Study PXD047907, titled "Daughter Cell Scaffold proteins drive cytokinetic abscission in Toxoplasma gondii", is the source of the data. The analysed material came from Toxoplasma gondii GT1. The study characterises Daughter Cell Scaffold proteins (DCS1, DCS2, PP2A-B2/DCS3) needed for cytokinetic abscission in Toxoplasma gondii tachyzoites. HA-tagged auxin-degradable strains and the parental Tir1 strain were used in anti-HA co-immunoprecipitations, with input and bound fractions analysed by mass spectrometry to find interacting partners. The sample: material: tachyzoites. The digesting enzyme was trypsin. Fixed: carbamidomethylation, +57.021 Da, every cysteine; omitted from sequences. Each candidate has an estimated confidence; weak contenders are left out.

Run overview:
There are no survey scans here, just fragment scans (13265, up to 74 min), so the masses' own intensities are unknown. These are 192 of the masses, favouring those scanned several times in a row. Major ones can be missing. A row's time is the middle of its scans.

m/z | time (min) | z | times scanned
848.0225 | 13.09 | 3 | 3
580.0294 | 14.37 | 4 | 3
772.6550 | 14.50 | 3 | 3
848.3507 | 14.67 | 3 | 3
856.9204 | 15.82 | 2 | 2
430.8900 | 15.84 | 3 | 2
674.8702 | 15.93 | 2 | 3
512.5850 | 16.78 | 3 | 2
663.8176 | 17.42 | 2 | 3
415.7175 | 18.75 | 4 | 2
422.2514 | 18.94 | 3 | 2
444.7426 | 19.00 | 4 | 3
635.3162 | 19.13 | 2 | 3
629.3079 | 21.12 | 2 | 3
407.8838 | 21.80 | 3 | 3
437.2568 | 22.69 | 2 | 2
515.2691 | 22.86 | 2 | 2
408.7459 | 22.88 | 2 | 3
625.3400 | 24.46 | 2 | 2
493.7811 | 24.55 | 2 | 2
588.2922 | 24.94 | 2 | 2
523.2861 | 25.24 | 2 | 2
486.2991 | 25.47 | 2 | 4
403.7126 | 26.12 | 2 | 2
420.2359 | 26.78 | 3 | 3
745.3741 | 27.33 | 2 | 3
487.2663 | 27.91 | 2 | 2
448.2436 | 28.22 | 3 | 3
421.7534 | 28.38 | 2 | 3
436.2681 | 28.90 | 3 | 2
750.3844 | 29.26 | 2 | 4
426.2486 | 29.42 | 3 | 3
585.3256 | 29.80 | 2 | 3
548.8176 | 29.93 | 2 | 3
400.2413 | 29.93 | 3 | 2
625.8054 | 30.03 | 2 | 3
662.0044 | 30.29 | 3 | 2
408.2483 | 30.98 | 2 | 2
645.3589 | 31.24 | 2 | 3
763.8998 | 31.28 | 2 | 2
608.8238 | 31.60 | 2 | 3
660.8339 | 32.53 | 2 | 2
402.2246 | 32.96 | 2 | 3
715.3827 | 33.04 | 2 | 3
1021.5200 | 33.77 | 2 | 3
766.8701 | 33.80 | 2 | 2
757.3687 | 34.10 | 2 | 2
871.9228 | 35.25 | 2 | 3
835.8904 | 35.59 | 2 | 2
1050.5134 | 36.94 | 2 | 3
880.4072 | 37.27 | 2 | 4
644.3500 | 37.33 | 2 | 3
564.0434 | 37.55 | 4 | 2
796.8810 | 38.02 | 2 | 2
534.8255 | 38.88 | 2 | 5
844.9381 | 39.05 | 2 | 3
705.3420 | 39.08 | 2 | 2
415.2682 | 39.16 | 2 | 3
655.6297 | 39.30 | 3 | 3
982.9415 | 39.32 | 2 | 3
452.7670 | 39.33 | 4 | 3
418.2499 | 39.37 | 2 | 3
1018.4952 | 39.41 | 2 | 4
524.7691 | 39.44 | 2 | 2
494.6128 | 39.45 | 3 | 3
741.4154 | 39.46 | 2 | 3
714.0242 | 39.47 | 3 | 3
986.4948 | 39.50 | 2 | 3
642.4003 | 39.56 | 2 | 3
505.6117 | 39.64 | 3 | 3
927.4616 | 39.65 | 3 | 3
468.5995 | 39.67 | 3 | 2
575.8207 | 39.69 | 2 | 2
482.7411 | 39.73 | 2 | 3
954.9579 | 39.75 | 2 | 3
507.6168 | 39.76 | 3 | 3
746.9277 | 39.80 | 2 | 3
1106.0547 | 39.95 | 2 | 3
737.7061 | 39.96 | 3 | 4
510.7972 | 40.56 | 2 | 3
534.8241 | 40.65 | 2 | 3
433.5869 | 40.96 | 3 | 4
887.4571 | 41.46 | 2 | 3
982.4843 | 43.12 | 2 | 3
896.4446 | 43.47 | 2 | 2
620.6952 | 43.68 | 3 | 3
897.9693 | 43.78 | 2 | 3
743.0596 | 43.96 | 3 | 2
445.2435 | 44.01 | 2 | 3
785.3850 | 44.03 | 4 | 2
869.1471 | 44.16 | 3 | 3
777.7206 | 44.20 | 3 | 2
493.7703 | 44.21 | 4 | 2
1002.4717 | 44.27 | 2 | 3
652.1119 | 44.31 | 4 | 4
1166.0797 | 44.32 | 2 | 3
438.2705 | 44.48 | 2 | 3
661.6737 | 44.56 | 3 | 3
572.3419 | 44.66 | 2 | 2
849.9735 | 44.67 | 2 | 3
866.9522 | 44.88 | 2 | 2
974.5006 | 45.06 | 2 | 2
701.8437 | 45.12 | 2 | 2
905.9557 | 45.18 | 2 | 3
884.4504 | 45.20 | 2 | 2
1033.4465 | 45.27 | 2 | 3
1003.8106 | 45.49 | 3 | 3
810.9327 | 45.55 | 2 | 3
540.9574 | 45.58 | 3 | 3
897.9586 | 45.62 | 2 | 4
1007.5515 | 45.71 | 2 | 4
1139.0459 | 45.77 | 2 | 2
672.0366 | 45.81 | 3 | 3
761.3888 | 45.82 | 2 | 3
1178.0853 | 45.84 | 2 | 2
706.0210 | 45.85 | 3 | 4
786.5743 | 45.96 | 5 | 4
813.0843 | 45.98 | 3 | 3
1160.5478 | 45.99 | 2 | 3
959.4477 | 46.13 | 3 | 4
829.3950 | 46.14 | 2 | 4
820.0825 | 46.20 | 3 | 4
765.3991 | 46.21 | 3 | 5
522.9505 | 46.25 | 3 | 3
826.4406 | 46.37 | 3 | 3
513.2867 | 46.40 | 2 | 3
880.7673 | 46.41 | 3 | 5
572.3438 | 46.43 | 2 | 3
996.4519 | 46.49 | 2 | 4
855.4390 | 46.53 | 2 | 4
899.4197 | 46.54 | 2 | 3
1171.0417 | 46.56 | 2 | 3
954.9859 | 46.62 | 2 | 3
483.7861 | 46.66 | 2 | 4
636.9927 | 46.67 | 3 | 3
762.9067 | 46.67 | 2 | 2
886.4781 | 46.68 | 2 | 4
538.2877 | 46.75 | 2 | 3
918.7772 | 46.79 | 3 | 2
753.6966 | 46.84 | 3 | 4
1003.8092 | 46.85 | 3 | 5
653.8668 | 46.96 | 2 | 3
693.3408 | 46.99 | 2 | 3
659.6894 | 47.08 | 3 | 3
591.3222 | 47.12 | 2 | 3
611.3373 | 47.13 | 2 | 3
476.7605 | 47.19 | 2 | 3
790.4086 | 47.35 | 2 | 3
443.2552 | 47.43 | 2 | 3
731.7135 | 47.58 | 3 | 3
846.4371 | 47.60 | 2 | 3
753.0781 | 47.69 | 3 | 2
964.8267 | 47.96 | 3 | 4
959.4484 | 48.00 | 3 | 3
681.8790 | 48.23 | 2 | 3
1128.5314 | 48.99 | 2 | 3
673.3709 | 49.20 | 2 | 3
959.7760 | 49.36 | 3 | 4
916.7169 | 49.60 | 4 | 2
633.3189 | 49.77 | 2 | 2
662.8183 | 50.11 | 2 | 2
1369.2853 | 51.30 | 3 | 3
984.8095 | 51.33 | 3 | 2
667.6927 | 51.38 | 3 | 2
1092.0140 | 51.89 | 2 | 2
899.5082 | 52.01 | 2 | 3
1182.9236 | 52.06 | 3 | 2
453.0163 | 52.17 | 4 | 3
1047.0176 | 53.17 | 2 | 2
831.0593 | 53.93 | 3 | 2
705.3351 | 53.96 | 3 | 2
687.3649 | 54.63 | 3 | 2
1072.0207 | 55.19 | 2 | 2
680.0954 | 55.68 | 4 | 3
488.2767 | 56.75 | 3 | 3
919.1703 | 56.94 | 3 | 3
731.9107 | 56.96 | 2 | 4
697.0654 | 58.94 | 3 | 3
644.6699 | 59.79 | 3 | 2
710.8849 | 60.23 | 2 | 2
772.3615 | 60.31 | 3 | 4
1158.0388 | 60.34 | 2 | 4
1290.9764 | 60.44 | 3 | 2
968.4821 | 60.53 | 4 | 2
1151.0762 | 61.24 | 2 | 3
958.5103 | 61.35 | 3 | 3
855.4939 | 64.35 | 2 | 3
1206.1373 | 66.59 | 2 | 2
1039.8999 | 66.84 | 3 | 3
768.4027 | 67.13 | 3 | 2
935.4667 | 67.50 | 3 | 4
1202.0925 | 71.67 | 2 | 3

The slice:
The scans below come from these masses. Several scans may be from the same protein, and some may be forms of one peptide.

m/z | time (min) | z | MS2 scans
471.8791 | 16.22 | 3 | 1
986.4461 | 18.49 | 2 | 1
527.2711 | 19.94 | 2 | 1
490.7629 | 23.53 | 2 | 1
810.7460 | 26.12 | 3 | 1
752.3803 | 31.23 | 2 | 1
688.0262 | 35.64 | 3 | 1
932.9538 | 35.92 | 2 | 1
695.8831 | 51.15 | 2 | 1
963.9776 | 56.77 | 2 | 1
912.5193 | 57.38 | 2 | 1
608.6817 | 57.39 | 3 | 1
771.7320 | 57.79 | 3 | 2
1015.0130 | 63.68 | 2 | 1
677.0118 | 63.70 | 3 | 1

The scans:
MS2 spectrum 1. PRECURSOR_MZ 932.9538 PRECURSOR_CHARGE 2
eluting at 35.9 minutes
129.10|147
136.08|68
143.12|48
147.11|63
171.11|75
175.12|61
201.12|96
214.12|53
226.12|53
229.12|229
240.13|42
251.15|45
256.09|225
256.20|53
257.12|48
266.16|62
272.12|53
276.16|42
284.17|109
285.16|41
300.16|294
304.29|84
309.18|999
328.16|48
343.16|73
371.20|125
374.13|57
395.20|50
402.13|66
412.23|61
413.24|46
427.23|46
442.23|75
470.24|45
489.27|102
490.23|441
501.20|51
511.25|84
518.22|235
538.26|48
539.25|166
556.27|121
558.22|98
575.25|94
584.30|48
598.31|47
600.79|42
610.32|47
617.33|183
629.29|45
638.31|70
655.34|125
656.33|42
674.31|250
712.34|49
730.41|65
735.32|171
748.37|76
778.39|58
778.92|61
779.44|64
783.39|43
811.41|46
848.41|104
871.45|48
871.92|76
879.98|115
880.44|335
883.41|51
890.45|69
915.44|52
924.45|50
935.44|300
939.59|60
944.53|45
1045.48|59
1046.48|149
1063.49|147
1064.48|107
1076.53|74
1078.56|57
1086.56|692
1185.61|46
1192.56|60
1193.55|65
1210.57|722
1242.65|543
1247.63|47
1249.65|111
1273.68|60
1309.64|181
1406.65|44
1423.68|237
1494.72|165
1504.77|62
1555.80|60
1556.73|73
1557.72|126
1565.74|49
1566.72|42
Assigned peaks: 147.11 is y1, 284.17 is y2, 412.23 is y3, 735.32 is y5, 848.41 is y6, 935.44 is y7, 1063.49 is y8, 1210.57 is y9, 1309.64 is y10, 1423.68 is y11, 712.34 is y11++, 1494.72 is y12, 1565.74 is y13, 783.39 is y13++, 883.41 is y15++, 229.12 is b2, 300.16 is b3, 371.20 is b4, 442.23 is b5, 556.27 is b6, 655.34 is b7, 129.10 is y1-H2O, 266.16 is y2-H2O, 395.20 is y3-NH3, 1045.48 is y8-H2O, 1046.48 is y8-NH3, 1192.56 is y9-H2O, 1193.55 is y9-NH3, 1406.65 is y11-NH3, 538.26 is b6-H2O, 539.25 is b6-NH3, 638.31 is b7-NH3, 201.12 is a2, 924.45 is p-NH3++, 214.12 is internal AAA, 257.12 is internal AAN, 272.12 is internal EAA, 285.16 is internal ANV, 328.16 is internal AAAN, 343.16 is internal EAAA, 136.08 is immonium Y
Peptide call: VEAAANVFQSLCYQHK
ID confidence: 99%

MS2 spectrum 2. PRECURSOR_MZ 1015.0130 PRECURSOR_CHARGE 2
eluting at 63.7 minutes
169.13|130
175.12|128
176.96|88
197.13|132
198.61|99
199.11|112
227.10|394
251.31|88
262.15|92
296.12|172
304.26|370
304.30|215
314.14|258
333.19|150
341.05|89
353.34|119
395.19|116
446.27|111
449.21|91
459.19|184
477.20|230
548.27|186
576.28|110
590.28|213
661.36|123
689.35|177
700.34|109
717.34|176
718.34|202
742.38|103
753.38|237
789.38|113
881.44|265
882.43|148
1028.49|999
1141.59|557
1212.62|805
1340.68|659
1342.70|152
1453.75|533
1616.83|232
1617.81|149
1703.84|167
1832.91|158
Assigned peaks: 175.12 is y1, 262.15 is y2, 333.19 is y3, 446.27 is y4, 753.38 is y6, 881.44 is y7, 1028.49 is y8, 1141.59 is y9, 1212.62 is y10, 1340.68 is y11, 1453.75 is y12, 1616.83 is y13, 1703.84 is y14, 1832.91 is y15, 197.13 is b2, 576.28 is b5, 689.35 is b6, 395.19 is b4-H2O, 169.13 is a2, 548.27 is a5, 661.36 is a6, 199.11 is internal PE-CO, 227.10 is internal PE, 296.12 is internal PES-H2O, 314.14 is internal PES, 477.20 is internal PESY, 590.28 is internal PESYL, 718.34 is internal PESYLQ
Peptide call: VPESYLQAIFQCFLASR
ID confidence: 99%

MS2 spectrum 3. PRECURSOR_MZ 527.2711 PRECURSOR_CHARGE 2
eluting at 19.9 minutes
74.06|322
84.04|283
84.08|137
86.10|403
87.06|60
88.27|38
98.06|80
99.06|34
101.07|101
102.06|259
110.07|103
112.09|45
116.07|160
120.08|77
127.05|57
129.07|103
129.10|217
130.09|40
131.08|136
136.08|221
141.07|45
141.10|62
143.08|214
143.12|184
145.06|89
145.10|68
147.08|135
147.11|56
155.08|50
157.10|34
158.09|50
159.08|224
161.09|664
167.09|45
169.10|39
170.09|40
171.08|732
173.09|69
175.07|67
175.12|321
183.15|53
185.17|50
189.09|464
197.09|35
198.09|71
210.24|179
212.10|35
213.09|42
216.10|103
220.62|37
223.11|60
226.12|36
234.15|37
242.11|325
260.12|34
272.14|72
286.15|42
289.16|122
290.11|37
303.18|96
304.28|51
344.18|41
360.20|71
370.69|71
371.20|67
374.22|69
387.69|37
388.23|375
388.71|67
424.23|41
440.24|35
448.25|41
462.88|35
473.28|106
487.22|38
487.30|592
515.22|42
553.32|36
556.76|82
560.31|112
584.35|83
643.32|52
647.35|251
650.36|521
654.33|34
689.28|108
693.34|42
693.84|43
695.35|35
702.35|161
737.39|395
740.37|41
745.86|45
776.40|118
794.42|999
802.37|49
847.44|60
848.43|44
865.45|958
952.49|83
Assigned peaks: 175.12 is y1, 289.16 is y2, 388.23 is y3, 487.30 is y4, 650.36 is y5, 737.39 is y6, 794.42 is y7, 865.45 is y8, 952.49 is y9, 189.09 is b2, 260.12 is b3, 158.09 is y1-NH3, 272.14 is y2-NH3, 371.20 is y3-NH3, 360.20 is y6-H2O++, 776.40 is y7-H2O, 388.71 is y7-H2O++, 847.44 is y8-H2O, 848.43 is y8-NH3, 424.23 is y8-H2O++, 171.08 is b2-H2O, 242.11 is b3-H2O, 74.06 is a1, 161.09 is a2, 101.07 is internal AG-CO, 127.05 is internal GS-H2O, 129.07 is internal AG, 131.08 is internal SA-CO, 141.07 is internal SA-H2O, 145.06 is internal GS, 159.08 is internal SA, 198.09 is internal SAG-H2O, 216.10 is internal SAG, 87.06 is immonium N, 112.09 is immonium R-NH3, 136.08 is immonium Y
Peptide call: TSAGSYVVNR
ID confidence: 99%

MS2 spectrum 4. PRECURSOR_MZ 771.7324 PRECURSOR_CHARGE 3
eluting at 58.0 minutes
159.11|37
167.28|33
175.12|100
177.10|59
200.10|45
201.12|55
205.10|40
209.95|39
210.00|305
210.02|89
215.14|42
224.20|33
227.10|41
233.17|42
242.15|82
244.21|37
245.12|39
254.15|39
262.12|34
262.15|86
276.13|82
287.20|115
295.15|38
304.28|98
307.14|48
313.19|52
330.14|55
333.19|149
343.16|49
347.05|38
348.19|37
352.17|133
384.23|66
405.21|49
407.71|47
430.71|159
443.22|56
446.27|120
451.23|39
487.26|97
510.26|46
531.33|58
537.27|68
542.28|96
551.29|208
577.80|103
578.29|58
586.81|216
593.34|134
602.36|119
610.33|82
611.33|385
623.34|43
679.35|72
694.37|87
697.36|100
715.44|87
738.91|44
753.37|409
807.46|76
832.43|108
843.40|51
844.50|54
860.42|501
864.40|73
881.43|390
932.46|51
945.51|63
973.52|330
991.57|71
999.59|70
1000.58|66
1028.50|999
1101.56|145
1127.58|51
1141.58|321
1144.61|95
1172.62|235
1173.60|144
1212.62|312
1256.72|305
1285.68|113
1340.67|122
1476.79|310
Compared with scan 2, the neutral mass is about 284.16 Da heavier. Shared peaks include that scan's y3, y4, y6, y7, y8, y9, y10 and y11. Moved by the same mass: that scan's b5 to 860.42 (b7 here), b6 to 973.52 (b8 here).
Assigned peaks: 175.12 is y1, 262.15 is y2, 333.19 is y3, 446.27 is y4, 593.34 is y5, 753.37 is y6, 881.43 is y7, 1028.50 is y8, 1141.58 is y9, 1212.62 is y10, 1340.67 is y11, 384.23 is b3, 610.33 is b5, 697.36 is b6, 860.42 is b7, 430.71 is b7++, 973.52 is b8, 487.26 is b8++, 1101.56 is b9, 551.29 is b9++, 1172.62 is b10, 586.81 is b10++, 1285.68 is b11, 245.12 is y2-NH3, 864.40 is y7-NH3, 679.35 is b6-H2O, 843.40 is b7-NH3, 542.28 is b9-H2O++, 577.80 is b10-H2O++, 578.29 is b10-NH3++, 832.43 is a7, 945.51 is a8, 1144.61 is a10, 200.10 is internal QA, 227.10 is internal PE, 242.15 is internal LQ, 276.13 is internal FQ, 313.19 is internal LQA, 405.21 is internal YLQ
Peptide call: QRVPESYLQAIFQCFLASR
ID confidence: 99%

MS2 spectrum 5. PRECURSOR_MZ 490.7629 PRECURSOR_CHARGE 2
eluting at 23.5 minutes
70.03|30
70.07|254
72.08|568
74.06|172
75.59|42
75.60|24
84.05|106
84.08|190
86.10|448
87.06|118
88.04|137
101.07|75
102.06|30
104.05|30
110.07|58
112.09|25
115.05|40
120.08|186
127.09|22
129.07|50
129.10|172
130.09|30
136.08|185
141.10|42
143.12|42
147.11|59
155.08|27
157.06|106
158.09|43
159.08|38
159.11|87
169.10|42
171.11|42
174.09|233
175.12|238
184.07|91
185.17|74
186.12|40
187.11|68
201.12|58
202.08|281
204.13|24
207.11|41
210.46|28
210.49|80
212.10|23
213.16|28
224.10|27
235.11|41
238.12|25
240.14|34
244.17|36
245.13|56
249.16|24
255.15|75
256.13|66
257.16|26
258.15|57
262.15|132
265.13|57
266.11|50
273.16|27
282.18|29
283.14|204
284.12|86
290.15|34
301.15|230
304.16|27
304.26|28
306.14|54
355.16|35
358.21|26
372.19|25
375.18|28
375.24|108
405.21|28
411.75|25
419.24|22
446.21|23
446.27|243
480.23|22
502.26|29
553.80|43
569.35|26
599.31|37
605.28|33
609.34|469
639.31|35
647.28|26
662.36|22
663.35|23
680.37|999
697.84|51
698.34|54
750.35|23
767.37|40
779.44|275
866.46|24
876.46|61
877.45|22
Assigned peaks: 175.12 is y1, 262.15 is y2, 375.24 is y3, 446.27 is y4, 609.34 is y5, 680.37 is y6, 779.44 is y7, 202.08 is b2, 301.15 is b3, 372.19 is b4, 158.09 is y1-NH3, 245.13 is y2-NH3, 358.21 is y3-NH3, 662.36 is y6-H2O, 663.35 is y6-NH3, 184.07 is b2-H2O, 283.14 is b3-H2O, 284.12 is b3-NH3, 355.16 is b4-NH3, 87.06 is a1, 174.09 is a2, 273.16 is a3, 143.12 is internal VA-CO, 159.11 is internal SV-CO, 169.10 is internal SV-H2O, 171.11 is internal VA, 187.11 is internal SV, 201.12 is internal IS, 207.11 is internal AY-CO, 235.11 is internal AY, 240.14 is internal SVA-H2O, 258.15 is internal SVA, 306.14 is internal AYA, 405.21 is internal VAYA, 72.08 is immonium V, 86.10 is immonium L/I, 112.09 is immonium R-NH3, 136.08 is immonium Y
Peptide call: NSVAYAISR
ID confidence: 99%

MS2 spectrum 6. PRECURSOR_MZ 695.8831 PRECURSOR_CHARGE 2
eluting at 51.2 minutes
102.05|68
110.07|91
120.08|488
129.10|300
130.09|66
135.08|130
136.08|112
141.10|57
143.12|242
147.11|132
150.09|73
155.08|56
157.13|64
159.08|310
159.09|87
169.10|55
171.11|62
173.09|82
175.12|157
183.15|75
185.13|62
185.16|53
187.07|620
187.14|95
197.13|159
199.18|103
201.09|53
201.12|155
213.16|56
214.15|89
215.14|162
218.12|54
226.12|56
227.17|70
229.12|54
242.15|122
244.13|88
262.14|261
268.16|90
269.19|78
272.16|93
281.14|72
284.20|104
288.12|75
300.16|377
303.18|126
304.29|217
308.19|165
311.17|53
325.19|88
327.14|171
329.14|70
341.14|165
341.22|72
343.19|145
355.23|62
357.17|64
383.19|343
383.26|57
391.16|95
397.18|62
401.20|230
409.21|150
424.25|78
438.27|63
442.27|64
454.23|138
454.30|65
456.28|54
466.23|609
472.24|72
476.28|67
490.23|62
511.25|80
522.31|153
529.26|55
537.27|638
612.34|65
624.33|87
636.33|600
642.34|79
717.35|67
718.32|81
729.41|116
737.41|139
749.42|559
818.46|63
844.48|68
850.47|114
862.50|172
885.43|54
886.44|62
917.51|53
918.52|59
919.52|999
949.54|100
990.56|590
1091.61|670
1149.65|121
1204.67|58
Assigned peaks: 147.11 is y1, 262.14 is y2, 409.21 is y3, 466.23 is y4, 537.27 is y5, 636.33 is y6, 749.42 is y7, 862.50 is y8, 919.52 is y9, 990.56 is y10, 1091.61 is y11, 187.07 is b2, 300.16 is b3, 401.20 is b4, 472.24 is b5, 529.26 is b6, 642.34 is b7, 129.10 is y1-H2O, 130.09 is y1-NH3, 244.13 is y2-H2O, 383.19 is b4-H2O, 454.23 is b5-H2O, 511.25 is b6-H2O, 624.33 is b7-H2O, 159.08 is a2, 272.16 is a3, 143.12 is internal GL-CO, 155.08 is internal TA-H2O, 157.13 is internal AL-CO, 171.11 is internal GL, 173.09 is internal TA, 185.13 is internal AL, 185.16 is internal IV-CO, 187.14 is internal LT-CO, 197.13 is internal LT-H2O, 199.18 is internal LI-CO, 213.16 is internal IV, 215.14 is internal LT, 227.17 is internal LI, 242.15 is internal AGL, 284.20 is internal GLI, 341.22 is internal IVAG, 343.19 is internal LTAG, 355.23 is internal AGLI, 383.26 is internal GLIV, 391.16 is internal AGFD, 120.08 is immonium F
Peptide call: DALTAGLIVAGFDK
ID confidence: 99%

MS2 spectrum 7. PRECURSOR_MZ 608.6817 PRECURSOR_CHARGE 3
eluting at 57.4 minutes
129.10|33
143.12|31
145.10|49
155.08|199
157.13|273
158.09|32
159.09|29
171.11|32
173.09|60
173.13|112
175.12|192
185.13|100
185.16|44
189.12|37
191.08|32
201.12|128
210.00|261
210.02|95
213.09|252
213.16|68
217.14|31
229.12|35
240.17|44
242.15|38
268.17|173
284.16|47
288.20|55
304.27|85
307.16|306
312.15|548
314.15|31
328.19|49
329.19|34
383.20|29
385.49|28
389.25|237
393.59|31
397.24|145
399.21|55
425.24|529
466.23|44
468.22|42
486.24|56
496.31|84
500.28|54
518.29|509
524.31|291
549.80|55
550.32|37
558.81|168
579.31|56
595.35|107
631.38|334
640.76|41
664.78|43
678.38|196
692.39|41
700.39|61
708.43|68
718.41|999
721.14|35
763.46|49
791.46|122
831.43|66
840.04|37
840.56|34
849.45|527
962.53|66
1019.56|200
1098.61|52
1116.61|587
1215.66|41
Assigned peaks: 175.12 is y1, 288.20 is y2, 389.25 is y3, 518.29 is y4, 631.38 is y5, 718.41 is y6, 849.45 is y7, 962.53 is y8, 1019.56 is y9, 1116.61 is y10, 558.81 is y10++, 1215.66 is y11, 185.13 is b2, 708.43 is b7, 158.09 is y1-NH3, 500.28 is y4-H2O, 700.39 is y6-H2O, 831.43 is y7-H2O, 1098.61 is y10-H2O, 549.80 is y10-H2O++, 157.13 is a2, 143.12 is internal GL-CO, 155.08 is internal PG, 171.11 is internal GL, 173.13 is internal SI-CO, 185.16 is internal VL-CO, 201.12 is internal SI, 213.09 is internal PD, 213.16 is internal VL, 268.17 is internal PGL, 312.15 is internal PDV, 328.19 is internal DVL, 399.21 is internal PGLM, 425.24 is internal LPDV, 486.24 is internal PGLMS, 524.31 is internal PDVLV
Peptide call: ALPDVLVPGLMSIETLR
ID confidence: 99%

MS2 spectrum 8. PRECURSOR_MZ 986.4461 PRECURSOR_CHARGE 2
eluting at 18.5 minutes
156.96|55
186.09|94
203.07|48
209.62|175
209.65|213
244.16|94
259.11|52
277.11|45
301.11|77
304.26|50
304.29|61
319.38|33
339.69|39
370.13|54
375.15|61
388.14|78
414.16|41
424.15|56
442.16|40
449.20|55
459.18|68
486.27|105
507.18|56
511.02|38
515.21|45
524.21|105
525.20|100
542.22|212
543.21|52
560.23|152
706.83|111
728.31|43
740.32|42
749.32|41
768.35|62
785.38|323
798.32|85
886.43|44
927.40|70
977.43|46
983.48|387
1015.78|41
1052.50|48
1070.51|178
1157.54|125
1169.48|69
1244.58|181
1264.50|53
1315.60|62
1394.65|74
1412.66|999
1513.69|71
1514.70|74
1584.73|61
Assigned peaks: 244.16 is y2, 486.27 is y4, 785.38 is y7, 886.43 is y8, 983.48 is y9, 1070.51 is y10, 1157.54 is y11, 1244.58 is y12, 1315.60 is y13, 1412.66 is y14, 706.83 is y14++, 1513.69 is y15, 1584.73 is y16, 203.07 is b2, 388.14 is b4, 459.18 is b5, 560.23 is b6, 728.31 is b8, 768.35 is y7-NH3, 1052.50 is y10-H2O, 1394.65 is y14-H2O, 370.13 is b4-H2O, 442.16 is b5-NH3, 542.22 is b6-H2O, 798.32 is b9-NH3, 977.43 is p-H2O++, 186.09 is internal GQ, 301.11 is internal DGQ, 1514.70 is y15 isotope
Peptide call: SDGQATPASSSPTPSDQNPK
ID confidence: 99%

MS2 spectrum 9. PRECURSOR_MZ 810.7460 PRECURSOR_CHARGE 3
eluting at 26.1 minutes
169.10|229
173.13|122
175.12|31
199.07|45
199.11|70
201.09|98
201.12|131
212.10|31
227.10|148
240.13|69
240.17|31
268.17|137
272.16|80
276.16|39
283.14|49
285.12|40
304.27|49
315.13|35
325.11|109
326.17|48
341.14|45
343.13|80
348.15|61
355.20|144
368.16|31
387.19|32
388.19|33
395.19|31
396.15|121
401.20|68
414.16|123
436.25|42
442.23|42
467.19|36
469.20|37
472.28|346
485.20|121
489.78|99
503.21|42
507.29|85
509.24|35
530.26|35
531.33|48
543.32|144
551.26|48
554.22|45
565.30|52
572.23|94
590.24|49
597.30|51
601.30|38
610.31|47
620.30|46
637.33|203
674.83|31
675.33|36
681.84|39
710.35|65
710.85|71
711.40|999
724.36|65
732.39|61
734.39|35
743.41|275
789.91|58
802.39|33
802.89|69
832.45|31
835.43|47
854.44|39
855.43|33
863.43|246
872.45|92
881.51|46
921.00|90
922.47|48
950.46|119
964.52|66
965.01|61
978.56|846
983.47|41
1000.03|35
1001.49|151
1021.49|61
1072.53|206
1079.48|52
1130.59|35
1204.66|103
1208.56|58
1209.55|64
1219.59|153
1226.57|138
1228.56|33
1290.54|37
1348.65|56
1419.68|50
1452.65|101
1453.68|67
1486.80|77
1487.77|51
Assigned peaks: 276.16 is y2, 472.28 is y4, 272.16 is y5++, 711.40 is y7, 881.51 is y9, 978.56 is y10, 489.78 is y10++, 1204.66 is y12, 1486.80 is y15, 921.00 is y18++, 964.52 is y19++, 1000.03 is y20++, 503.21 is b6, 590.24 is b7, 1226.57 is b13, 1452.65 is b15, 199.07 is b2-H2O, 343.13 is b4-H2O, 414.16 is b5-H2O, 485.20 is b6-H2O, 572.23 is b7-H2O, 1208.56 is b13-H2O, 1209.55 is b13-NH3, 169.10 is internal PA, 199.11 is internal PE-CO, 212.10 is internal NP, 227.10 is internal PE, 240.13 is internal PAA, 268.17 is internal PAV, 283.14 is internal PAN, 326.17 is internal PVE, 341.14 is internal NPE, 355.20 is internal PEK, 395.19 is internal PEPA, 436.25 is internal PAVPA, 442.23 is internal SPEK, 507.29 is internal PAVPAA, 509.24 is internal PANPE, 565.30 is internal PAAPVE, 637.33 is internal PEKPAN
Peptide call: ESGSAASPEKPANPEPAVPAAPVEK
ID confidence: 90%

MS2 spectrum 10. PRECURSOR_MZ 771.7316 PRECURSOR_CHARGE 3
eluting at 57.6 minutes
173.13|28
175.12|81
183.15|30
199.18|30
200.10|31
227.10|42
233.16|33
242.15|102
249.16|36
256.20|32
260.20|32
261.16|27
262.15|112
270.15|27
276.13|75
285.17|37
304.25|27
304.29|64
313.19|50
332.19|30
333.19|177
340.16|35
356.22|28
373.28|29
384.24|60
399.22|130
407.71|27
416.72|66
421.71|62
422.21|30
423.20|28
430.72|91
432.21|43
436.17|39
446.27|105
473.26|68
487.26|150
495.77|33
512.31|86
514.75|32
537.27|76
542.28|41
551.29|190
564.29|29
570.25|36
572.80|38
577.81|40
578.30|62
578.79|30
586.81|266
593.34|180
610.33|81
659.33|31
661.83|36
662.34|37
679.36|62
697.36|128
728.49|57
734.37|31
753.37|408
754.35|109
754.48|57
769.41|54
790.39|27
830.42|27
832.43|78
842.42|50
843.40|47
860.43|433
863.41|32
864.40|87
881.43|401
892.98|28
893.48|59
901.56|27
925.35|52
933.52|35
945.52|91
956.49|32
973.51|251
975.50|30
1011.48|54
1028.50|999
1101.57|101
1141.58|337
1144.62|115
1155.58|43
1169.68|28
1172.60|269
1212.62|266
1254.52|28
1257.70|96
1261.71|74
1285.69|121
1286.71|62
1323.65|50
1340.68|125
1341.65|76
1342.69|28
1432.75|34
Same precursor as scan 4 and at about the same time. Recurring here: scan 4's y4, y5, y6, y7, y8, y9, y10 and y11.
Assigned peaks: 175.12 is y1, 262.15 is y2, 333.19 is y3, 446.27 is y4, 593.34 is y5, 753.37 is y6, 881.43 is y7, 1028.50 is y8, 514.75 is y8++, 1141.58 is y9, 1212.62 is y10, 1340.68 is y11, 285.17 is b2, 384.24 is b3, 610.33 is b5, 697.36 is b6, 860.43 is b7, 430.72 is b7++, 973.51 is b8, 487.26 is b8++, 1101.57 is b9, 551.29 is b9++, 1172.60 is b10, 586.81 is b10++, 1285.69 is b11, 1432.75 is b12, 863.41 is y7-H2O, 864.40 is y7-NH3, 432.21 is y7-H2O++, 1011.48 is y8-NH3, 1323.65 is y11-NH3, 661.83 is y11-H2O++, 679.36 is b6-H2O, 842.42 is b7-H2O, 843.40 is b7-NH3, 421.71 is b7-H2O++, 422.21 is b7-NH3++, 956.49 is b8-NH3, 542.28 is b9-H2O++, 1155.58 is b10-NH3, 577.81 is b10-H2O++, 578.30 is b10-NH3++, 832.43 is a7, 945.52 is a8, 1144.62 is a10, 1257.70 is a11, 200.10 is internal QA, 227.10 is internal PE, 233.16 is internal IF-CO, 242.15 is internal LQ, 261.16 is internal IF, 276.13 is internal FQ, 313.19 is internal LQA, 436.17 is internal FQC, 662.34 is y11-H2O++ isotope
Peptide call: QRVPESYLQAIFQCFLASR
ID confidence: 99%

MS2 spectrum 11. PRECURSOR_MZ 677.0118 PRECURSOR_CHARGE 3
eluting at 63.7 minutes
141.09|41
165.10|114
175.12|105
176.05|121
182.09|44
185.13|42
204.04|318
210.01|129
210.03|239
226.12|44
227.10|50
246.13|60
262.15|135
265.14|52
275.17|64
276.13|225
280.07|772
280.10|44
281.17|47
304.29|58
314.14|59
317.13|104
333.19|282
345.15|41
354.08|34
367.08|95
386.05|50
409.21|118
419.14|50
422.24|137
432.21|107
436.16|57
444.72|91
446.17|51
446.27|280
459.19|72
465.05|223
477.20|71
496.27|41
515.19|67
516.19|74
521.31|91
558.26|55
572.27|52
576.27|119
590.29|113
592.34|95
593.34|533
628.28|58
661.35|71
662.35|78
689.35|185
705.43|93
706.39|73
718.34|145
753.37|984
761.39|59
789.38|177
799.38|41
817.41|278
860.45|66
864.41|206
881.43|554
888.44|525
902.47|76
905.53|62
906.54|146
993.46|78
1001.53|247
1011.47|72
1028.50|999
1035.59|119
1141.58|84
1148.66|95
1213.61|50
Same neutral mass as scan 2, in a different charge state and at about the same time. Shared peaks include that scan's y1, y2, y3, y4, y6, y7, y8 and y9.
Assigned peaks: 175.12 is y1, 262.15 is y2, 333.19 is y3, 446.27 is y4, 593.34 is y5, 753.37 is y6, 881.43 is y7, 1028.50 is y8, 1141.58 is y9, 576.27 is b5, 689.35 is b6, 817.41 is b7, 888.44 is b8, 1001.53 is b9, 864.41 is y7-NH3, 432.21 is y7-H2O++, 1011.47 is y8-NH3, 558.26 is b5-H2O, 661.35 is a6, 860.45 is a8, 185.13 is internal AI, 227.10 is internal PE, 276.13 is internal FQ, 314.14 is internal PES, 436.16 is internal FQC, 477.20 is internal PESY, 590.29 is internal PESYL, 718.34 is internal PESYLQ
Peptide call: VPESYLQAIFQCFLASR
ID confidence: 99%

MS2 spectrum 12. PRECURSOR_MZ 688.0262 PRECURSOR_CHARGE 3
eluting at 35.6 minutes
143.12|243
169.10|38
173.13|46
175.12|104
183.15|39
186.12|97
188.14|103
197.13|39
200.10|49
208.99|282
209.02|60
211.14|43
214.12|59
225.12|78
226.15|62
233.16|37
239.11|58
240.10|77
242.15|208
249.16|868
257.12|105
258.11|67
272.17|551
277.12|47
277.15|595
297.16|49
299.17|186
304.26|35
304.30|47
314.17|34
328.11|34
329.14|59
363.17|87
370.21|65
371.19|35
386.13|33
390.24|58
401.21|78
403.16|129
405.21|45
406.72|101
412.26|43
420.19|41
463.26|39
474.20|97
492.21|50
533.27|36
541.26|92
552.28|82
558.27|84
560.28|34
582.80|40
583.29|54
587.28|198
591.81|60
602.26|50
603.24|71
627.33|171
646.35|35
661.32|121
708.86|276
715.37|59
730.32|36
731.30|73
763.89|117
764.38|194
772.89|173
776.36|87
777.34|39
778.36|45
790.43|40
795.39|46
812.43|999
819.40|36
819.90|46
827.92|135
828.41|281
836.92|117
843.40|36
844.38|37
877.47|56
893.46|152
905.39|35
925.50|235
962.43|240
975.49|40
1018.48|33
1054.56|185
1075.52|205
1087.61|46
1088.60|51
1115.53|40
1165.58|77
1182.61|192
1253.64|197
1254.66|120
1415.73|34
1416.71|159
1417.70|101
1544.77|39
Assigned peaks: 175.12 is y1, 272.17 is y2, 401.21 is y3, 587.28 is y5, 715.37 is y6, 812.43 is y7, 406.72 is y7++, 925.50 is y8, 463.26 is y8++, 1054.56 is y9, 1182.61 is y10, 591.81 is y10++, 1253.64 is y11, 627.33 is y11++, 1416.71 is y12, 708.86 is y12++, 1544.77 is y13, 772.89 is y13++, 836.92 is y14++, 893.46 is y15++, 277.15 is b2, 390.24 is b3, 646.35 is b5, 795.39 is y7-NH3, 1165.58 is y10-NH3, 582.80 is y10-H2O++, 583.29 is y10-NH3++, 763.89 is y13-H2O++, 764.38 is y13-NH3++, 827.92 is y14-H2O++, 828.41 is y14-NH3++, 249.16 is a2, 183.15 is internal LP-CO, 186.12 is internal KG, 200.10 is internal AQ, 211.14 is internal LP, 226.15 is internal PK, 240.10 is internal QE-H2O, 242.15 is internal IQ, 257.12 is internal QQ, 258.11 is internal QE, 329.14 is internal AQE, 363.17 is internal QYA, 370.21 is internal IQQ, 371.19 is internal QEL, 405.21 is internal YIQ, 420.19 is internal QQY, 492.21 is internal YAQE, 533.27 is internal YIQQ, 541.26 is internal PKGEE
Peptide call: LYIQQYAQELPKGEEPR
ID confidence: 99%

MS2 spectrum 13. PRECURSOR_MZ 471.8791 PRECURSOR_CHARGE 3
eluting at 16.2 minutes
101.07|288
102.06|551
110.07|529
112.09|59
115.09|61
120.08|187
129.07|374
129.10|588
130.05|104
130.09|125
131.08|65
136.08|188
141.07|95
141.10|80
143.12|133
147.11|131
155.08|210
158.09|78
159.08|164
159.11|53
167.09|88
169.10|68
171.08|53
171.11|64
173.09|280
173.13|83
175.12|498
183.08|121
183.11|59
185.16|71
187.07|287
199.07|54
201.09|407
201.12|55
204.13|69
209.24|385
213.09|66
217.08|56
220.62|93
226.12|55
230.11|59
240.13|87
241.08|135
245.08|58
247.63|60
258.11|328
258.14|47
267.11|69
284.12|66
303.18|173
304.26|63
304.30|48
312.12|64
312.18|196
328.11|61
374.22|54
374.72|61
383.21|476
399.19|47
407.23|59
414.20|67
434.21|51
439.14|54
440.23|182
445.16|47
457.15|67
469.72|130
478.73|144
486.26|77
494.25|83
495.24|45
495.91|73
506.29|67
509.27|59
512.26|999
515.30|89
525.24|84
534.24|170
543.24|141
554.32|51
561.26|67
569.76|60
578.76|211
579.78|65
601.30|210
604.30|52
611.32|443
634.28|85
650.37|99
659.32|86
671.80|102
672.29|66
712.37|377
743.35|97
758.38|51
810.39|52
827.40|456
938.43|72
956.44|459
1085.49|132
Assigned peaks: 175.12 is y1, 312.18 is y2, 383.21 is y3, 512.26 is y4, 611.32 is y5, 712.37 is y6, 827.40 is y7, 414.20 is y7++, 956.44 is y8, 478.73 is y8++, 1085.49 is y9, 543.24 is y9++, 578.76 is y10++, 671.80 is y12++, 129.07 is b2, 258.11 is b3, 158.09 is y1-NH3, 494.25 is y4-H2O, 247.63 is y4-H2O++, 938.43 is y8-H2O, 469.72 is y8-H2O++, 534.24 is y9-H2O++, 569.76 is y10-H2O++, 634.28 is y11-H2O++, 101.07 is a2, 230.11 is a3, 159.08 is internal GE-CO, 173.09 is internal EA-CO, 173.13 is internal TV-CO, 183.08 is internal EA-H2O, 183.11 is internal TV-H2O, 187.07 is internal GE, 199.07 is internal DT-H2O, 201.09 is internal EA, 201.12 is internal TV, 217.08 is internal DT, 245.08 is internal ED, 445.16 is internal AEED, 102.06 is immonium E, 110.07 is immonium H, 112.09 is immonium R-NH3
Peptide call: AGEAEEDTVEAHR
ID confidence: 99%

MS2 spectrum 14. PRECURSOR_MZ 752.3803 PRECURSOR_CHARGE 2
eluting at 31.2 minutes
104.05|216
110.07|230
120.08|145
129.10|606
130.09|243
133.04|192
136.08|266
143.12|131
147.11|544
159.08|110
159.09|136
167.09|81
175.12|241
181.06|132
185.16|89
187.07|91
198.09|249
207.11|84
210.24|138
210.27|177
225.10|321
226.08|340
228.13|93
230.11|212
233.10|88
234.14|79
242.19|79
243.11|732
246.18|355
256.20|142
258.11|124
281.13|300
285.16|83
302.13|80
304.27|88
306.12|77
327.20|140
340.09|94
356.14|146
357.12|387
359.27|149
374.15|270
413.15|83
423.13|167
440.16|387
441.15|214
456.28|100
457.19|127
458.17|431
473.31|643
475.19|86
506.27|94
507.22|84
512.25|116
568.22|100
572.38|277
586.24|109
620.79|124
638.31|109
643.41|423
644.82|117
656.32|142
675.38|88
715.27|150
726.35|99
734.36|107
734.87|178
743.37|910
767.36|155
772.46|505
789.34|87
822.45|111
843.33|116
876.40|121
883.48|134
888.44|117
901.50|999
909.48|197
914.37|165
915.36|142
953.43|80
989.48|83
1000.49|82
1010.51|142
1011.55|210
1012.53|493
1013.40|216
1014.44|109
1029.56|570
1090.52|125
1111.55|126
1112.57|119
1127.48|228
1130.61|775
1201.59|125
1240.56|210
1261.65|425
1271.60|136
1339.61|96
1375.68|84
Assigned peaks: 147.11 is y1, 246.18 is y2, 359.27 is y3, 473.31 is y4, 572.38 is y5, 643.41 is y6, 772.46 is y7, 901.50 is y8, 1029.56 is y9, 1130.61 is y10, 1261.65 is y11, 1375.68 is y12, 243.11 is b2, 374.15 is b3, 475.19 is b4, 129.10 is y1-H2O, 130.09 is y1-NH3, 456.28 is y4-NH3, 1011.55 is y9-H2O, 1012.53 is y9-NH3, 506.27 is y9-H2O++, 225.10 is b2-H2O, 226.08 is b2-NH3, 356.14 is b3-H2O, 357.12 is b3-NH3, 457.19 is b4-H2O, 458.17 is b4-NH3, 715.27 is b6-NH3, 843.33 is b7-H2O, 914.37 is b8-H2O, 915.36 is b8-NH3, 1127.48 is b10-H2O, 1240.56 is b11-H2O, 743.37 is p-H2O++, 228.13 is internal NL, 230.11 is internal TQ, 233.10 is internal MT, 258.11 is internal QE, 285.16 is internal AVN, 327.20 is internal VNL, 104.05 is immonium M
Peptide call: QNMTQEEAVNLVK
ID confidence: 99%

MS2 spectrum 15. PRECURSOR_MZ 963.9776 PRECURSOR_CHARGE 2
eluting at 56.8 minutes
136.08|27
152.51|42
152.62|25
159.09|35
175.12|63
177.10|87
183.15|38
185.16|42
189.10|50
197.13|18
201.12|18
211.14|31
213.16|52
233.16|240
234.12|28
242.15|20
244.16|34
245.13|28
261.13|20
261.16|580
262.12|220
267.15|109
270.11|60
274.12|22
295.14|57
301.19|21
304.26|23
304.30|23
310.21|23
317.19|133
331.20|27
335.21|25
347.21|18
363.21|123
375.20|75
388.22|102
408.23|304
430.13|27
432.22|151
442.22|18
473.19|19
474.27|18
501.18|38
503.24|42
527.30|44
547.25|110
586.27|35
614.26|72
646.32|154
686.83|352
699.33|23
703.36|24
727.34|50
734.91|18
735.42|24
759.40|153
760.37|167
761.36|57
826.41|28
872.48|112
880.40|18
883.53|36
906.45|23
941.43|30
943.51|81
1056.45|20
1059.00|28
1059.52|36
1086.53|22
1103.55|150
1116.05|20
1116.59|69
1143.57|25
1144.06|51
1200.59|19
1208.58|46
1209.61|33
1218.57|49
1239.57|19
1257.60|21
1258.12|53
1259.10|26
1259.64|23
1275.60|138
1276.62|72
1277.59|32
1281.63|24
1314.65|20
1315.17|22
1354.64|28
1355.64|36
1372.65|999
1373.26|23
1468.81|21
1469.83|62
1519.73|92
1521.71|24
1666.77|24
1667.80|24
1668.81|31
Assigned peaks: 175.12 is y1, 317.19 is y3, 432.22 is y4, 547.25 is y5, 646.32 is y6, 759.40 is y7, 872.48 is y8, 943.51 is y9, 1103.55 is y10, 1218.57 is y11, 1275.60 is y12, 1372.65 is y13, 686.83 is y13++, 760.37 is y14++, 1666.77 is y15, 261.16 is b2, 408.23 is b3, 1281.63 is b11, 1086.53 is y10-NH3, 1354.64 is y13-H2O, 233.16 is a2, 185.16 is internal LV-CO, 213.16 is internal LV, 245.13 is internal FP, 267.15 is internal FF-CO, 270.11 is internal PGD, 295.14 is internal FF, 430.13 is internal PGDC, 501.18 is internal PGDCA, 614.26 is internal PGDCAL, 1355.64 is y13-H2O isotope
Peptide call: FLFFPGDCALLVDDAAR
ID confidence: 99%

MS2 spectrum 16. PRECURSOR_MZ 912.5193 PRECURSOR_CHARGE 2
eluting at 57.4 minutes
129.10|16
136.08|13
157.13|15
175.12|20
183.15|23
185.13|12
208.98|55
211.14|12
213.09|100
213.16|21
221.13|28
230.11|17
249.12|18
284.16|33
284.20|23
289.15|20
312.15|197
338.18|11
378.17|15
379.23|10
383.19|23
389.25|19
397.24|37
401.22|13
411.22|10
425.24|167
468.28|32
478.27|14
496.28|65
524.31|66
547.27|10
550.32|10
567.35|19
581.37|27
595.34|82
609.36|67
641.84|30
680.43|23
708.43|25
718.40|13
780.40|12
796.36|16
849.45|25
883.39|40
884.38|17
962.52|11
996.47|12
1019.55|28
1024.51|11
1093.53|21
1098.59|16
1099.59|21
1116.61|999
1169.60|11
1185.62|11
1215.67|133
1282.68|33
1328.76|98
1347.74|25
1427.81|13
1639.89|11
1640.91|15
Same neutral mass as scan 7, in a different charge state and at about the same time. The peaks in common include scan 7's y1, y3, y6, y7, y8, y9, y10 and y11.
Assigned peaks: 175.12 is y1, 389.25 is y3, 718.40 is y6, 849.45 is y7, 962.52 is y8, 1019.55 is y9, 1116.61 is y10, 1215.67 is y11, 1328.76 is y12, 1427.81 is y13, 1639.89 is y15, 185.13 is b2, 496.28 is b5, 609.36 is b6, 708.43 is b7, 1098.59 is y10-H2O, 1099.59 is y10-NH3, 478.27 is b5-H2O, 157.13 is a2, 468.28 is a5, 581.37 is a6, 680.43 is a7, 183.15 is internal LP-CO, 211.14 is internal LP, 213.09 is internal PD, 213.16 is internal VL, 312.15 is internal PDV, 425.24 is internal LPDV, 524.31 is internal PDVLV, 1640.91 is y15 isotope
Peptide call: ALPDVLVPGLMSIETLR
ID confidence: 99%

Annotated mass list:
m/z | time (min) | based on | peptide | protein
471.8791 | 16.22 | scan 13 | AGEAEEDTVEAHR | Uncharacterized protein (S7WBI7)
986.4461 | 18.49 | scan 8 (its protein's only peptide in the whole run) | SDGQATPASSSPTPSDQNPK | Uncharacterized protein (S7W7J1) (rests on one peptide)
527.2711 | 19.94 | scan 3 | TSAGSYVVNR | proteasome endopeptidase complex (S7UWB3)
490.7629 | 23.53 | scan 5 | NSVAYAISR | proteasome endopeptidase complex (S7UWB3)
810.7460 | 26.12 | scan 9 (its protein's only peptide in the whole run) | ESGSAASPEKPANPEPAVPAAPVEK | Uncharacterized protein (S7UTB2) (rests on one peptide)
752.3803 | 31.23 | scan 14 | QNMTQEEAVNLVK | proteasome endopeptidase complex (S7UWB3)
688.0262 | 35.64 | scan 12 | LYIQQYAQELPKGEEPR | proteasome endopeptidase complex (S7UWB3)
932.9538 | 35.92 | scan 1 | VEAAANVFQSLCYQHK | proteasome endopeptidase complex (S7UWB3)
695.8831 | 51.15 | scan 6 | DALTAGLIVAGFDK | proteasome endopeptidase complex (S7UWB3)
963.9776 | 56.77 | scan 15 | FLFFPGDCALLVDDAAR | Uncharacterized protein (S7WBI7)
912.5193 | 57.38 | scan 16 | ALPDVLVPGLMSIETLR | Glutamate/leucine/phenylalanine/valine dehydrogenase family protein (S7W941)
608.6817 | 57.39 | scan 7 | ALPDVLVPGLMSIETLR | Glutamate/leucine/phenylalanine/valine dehydrogenase family protein (S7W941)
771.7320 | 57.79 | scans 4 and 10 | QRVPESYLQAIFQCFLASR | Glutamate/leucine/phenylalanine/valine dehydrogenase family protein (S7W941)
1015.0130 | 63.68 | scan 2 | VPESYLQAIFQCFLASR | Glutamate/leucine/phenylalanine/valine dehydrogenase family protein (S7W941)
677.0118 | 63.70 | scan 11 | VPESYLQAIFQCFLASR | Glutamate/leucine/phenylalanine/valine dehydrogenase family protein (S7W941)

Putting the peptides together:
- Scans 1, 3, 5, 6, 12 and 14: 6 peptides of proteasome endopeptidase complex (TGGT1_223590, S7UWB3). These scans cover residues 189-198, 230-276 and 316-337 of its 369 residues.
- Scans 2, 4, 7, 10, 11 and 16: 3 peptides of Glutamate/leucine/phenylalanine/valine dehydrogenase family protein (TGGT1_249390, S7W941). These scans cover residues 1134-1169 of its 1206 residues.
- Scans 13 and 15: 2 peptides of Uncharacterized protein (TGGT1_234560, S7WBI7). These scans cover residues 299-311 and 1121-1137 of its 1285 residues.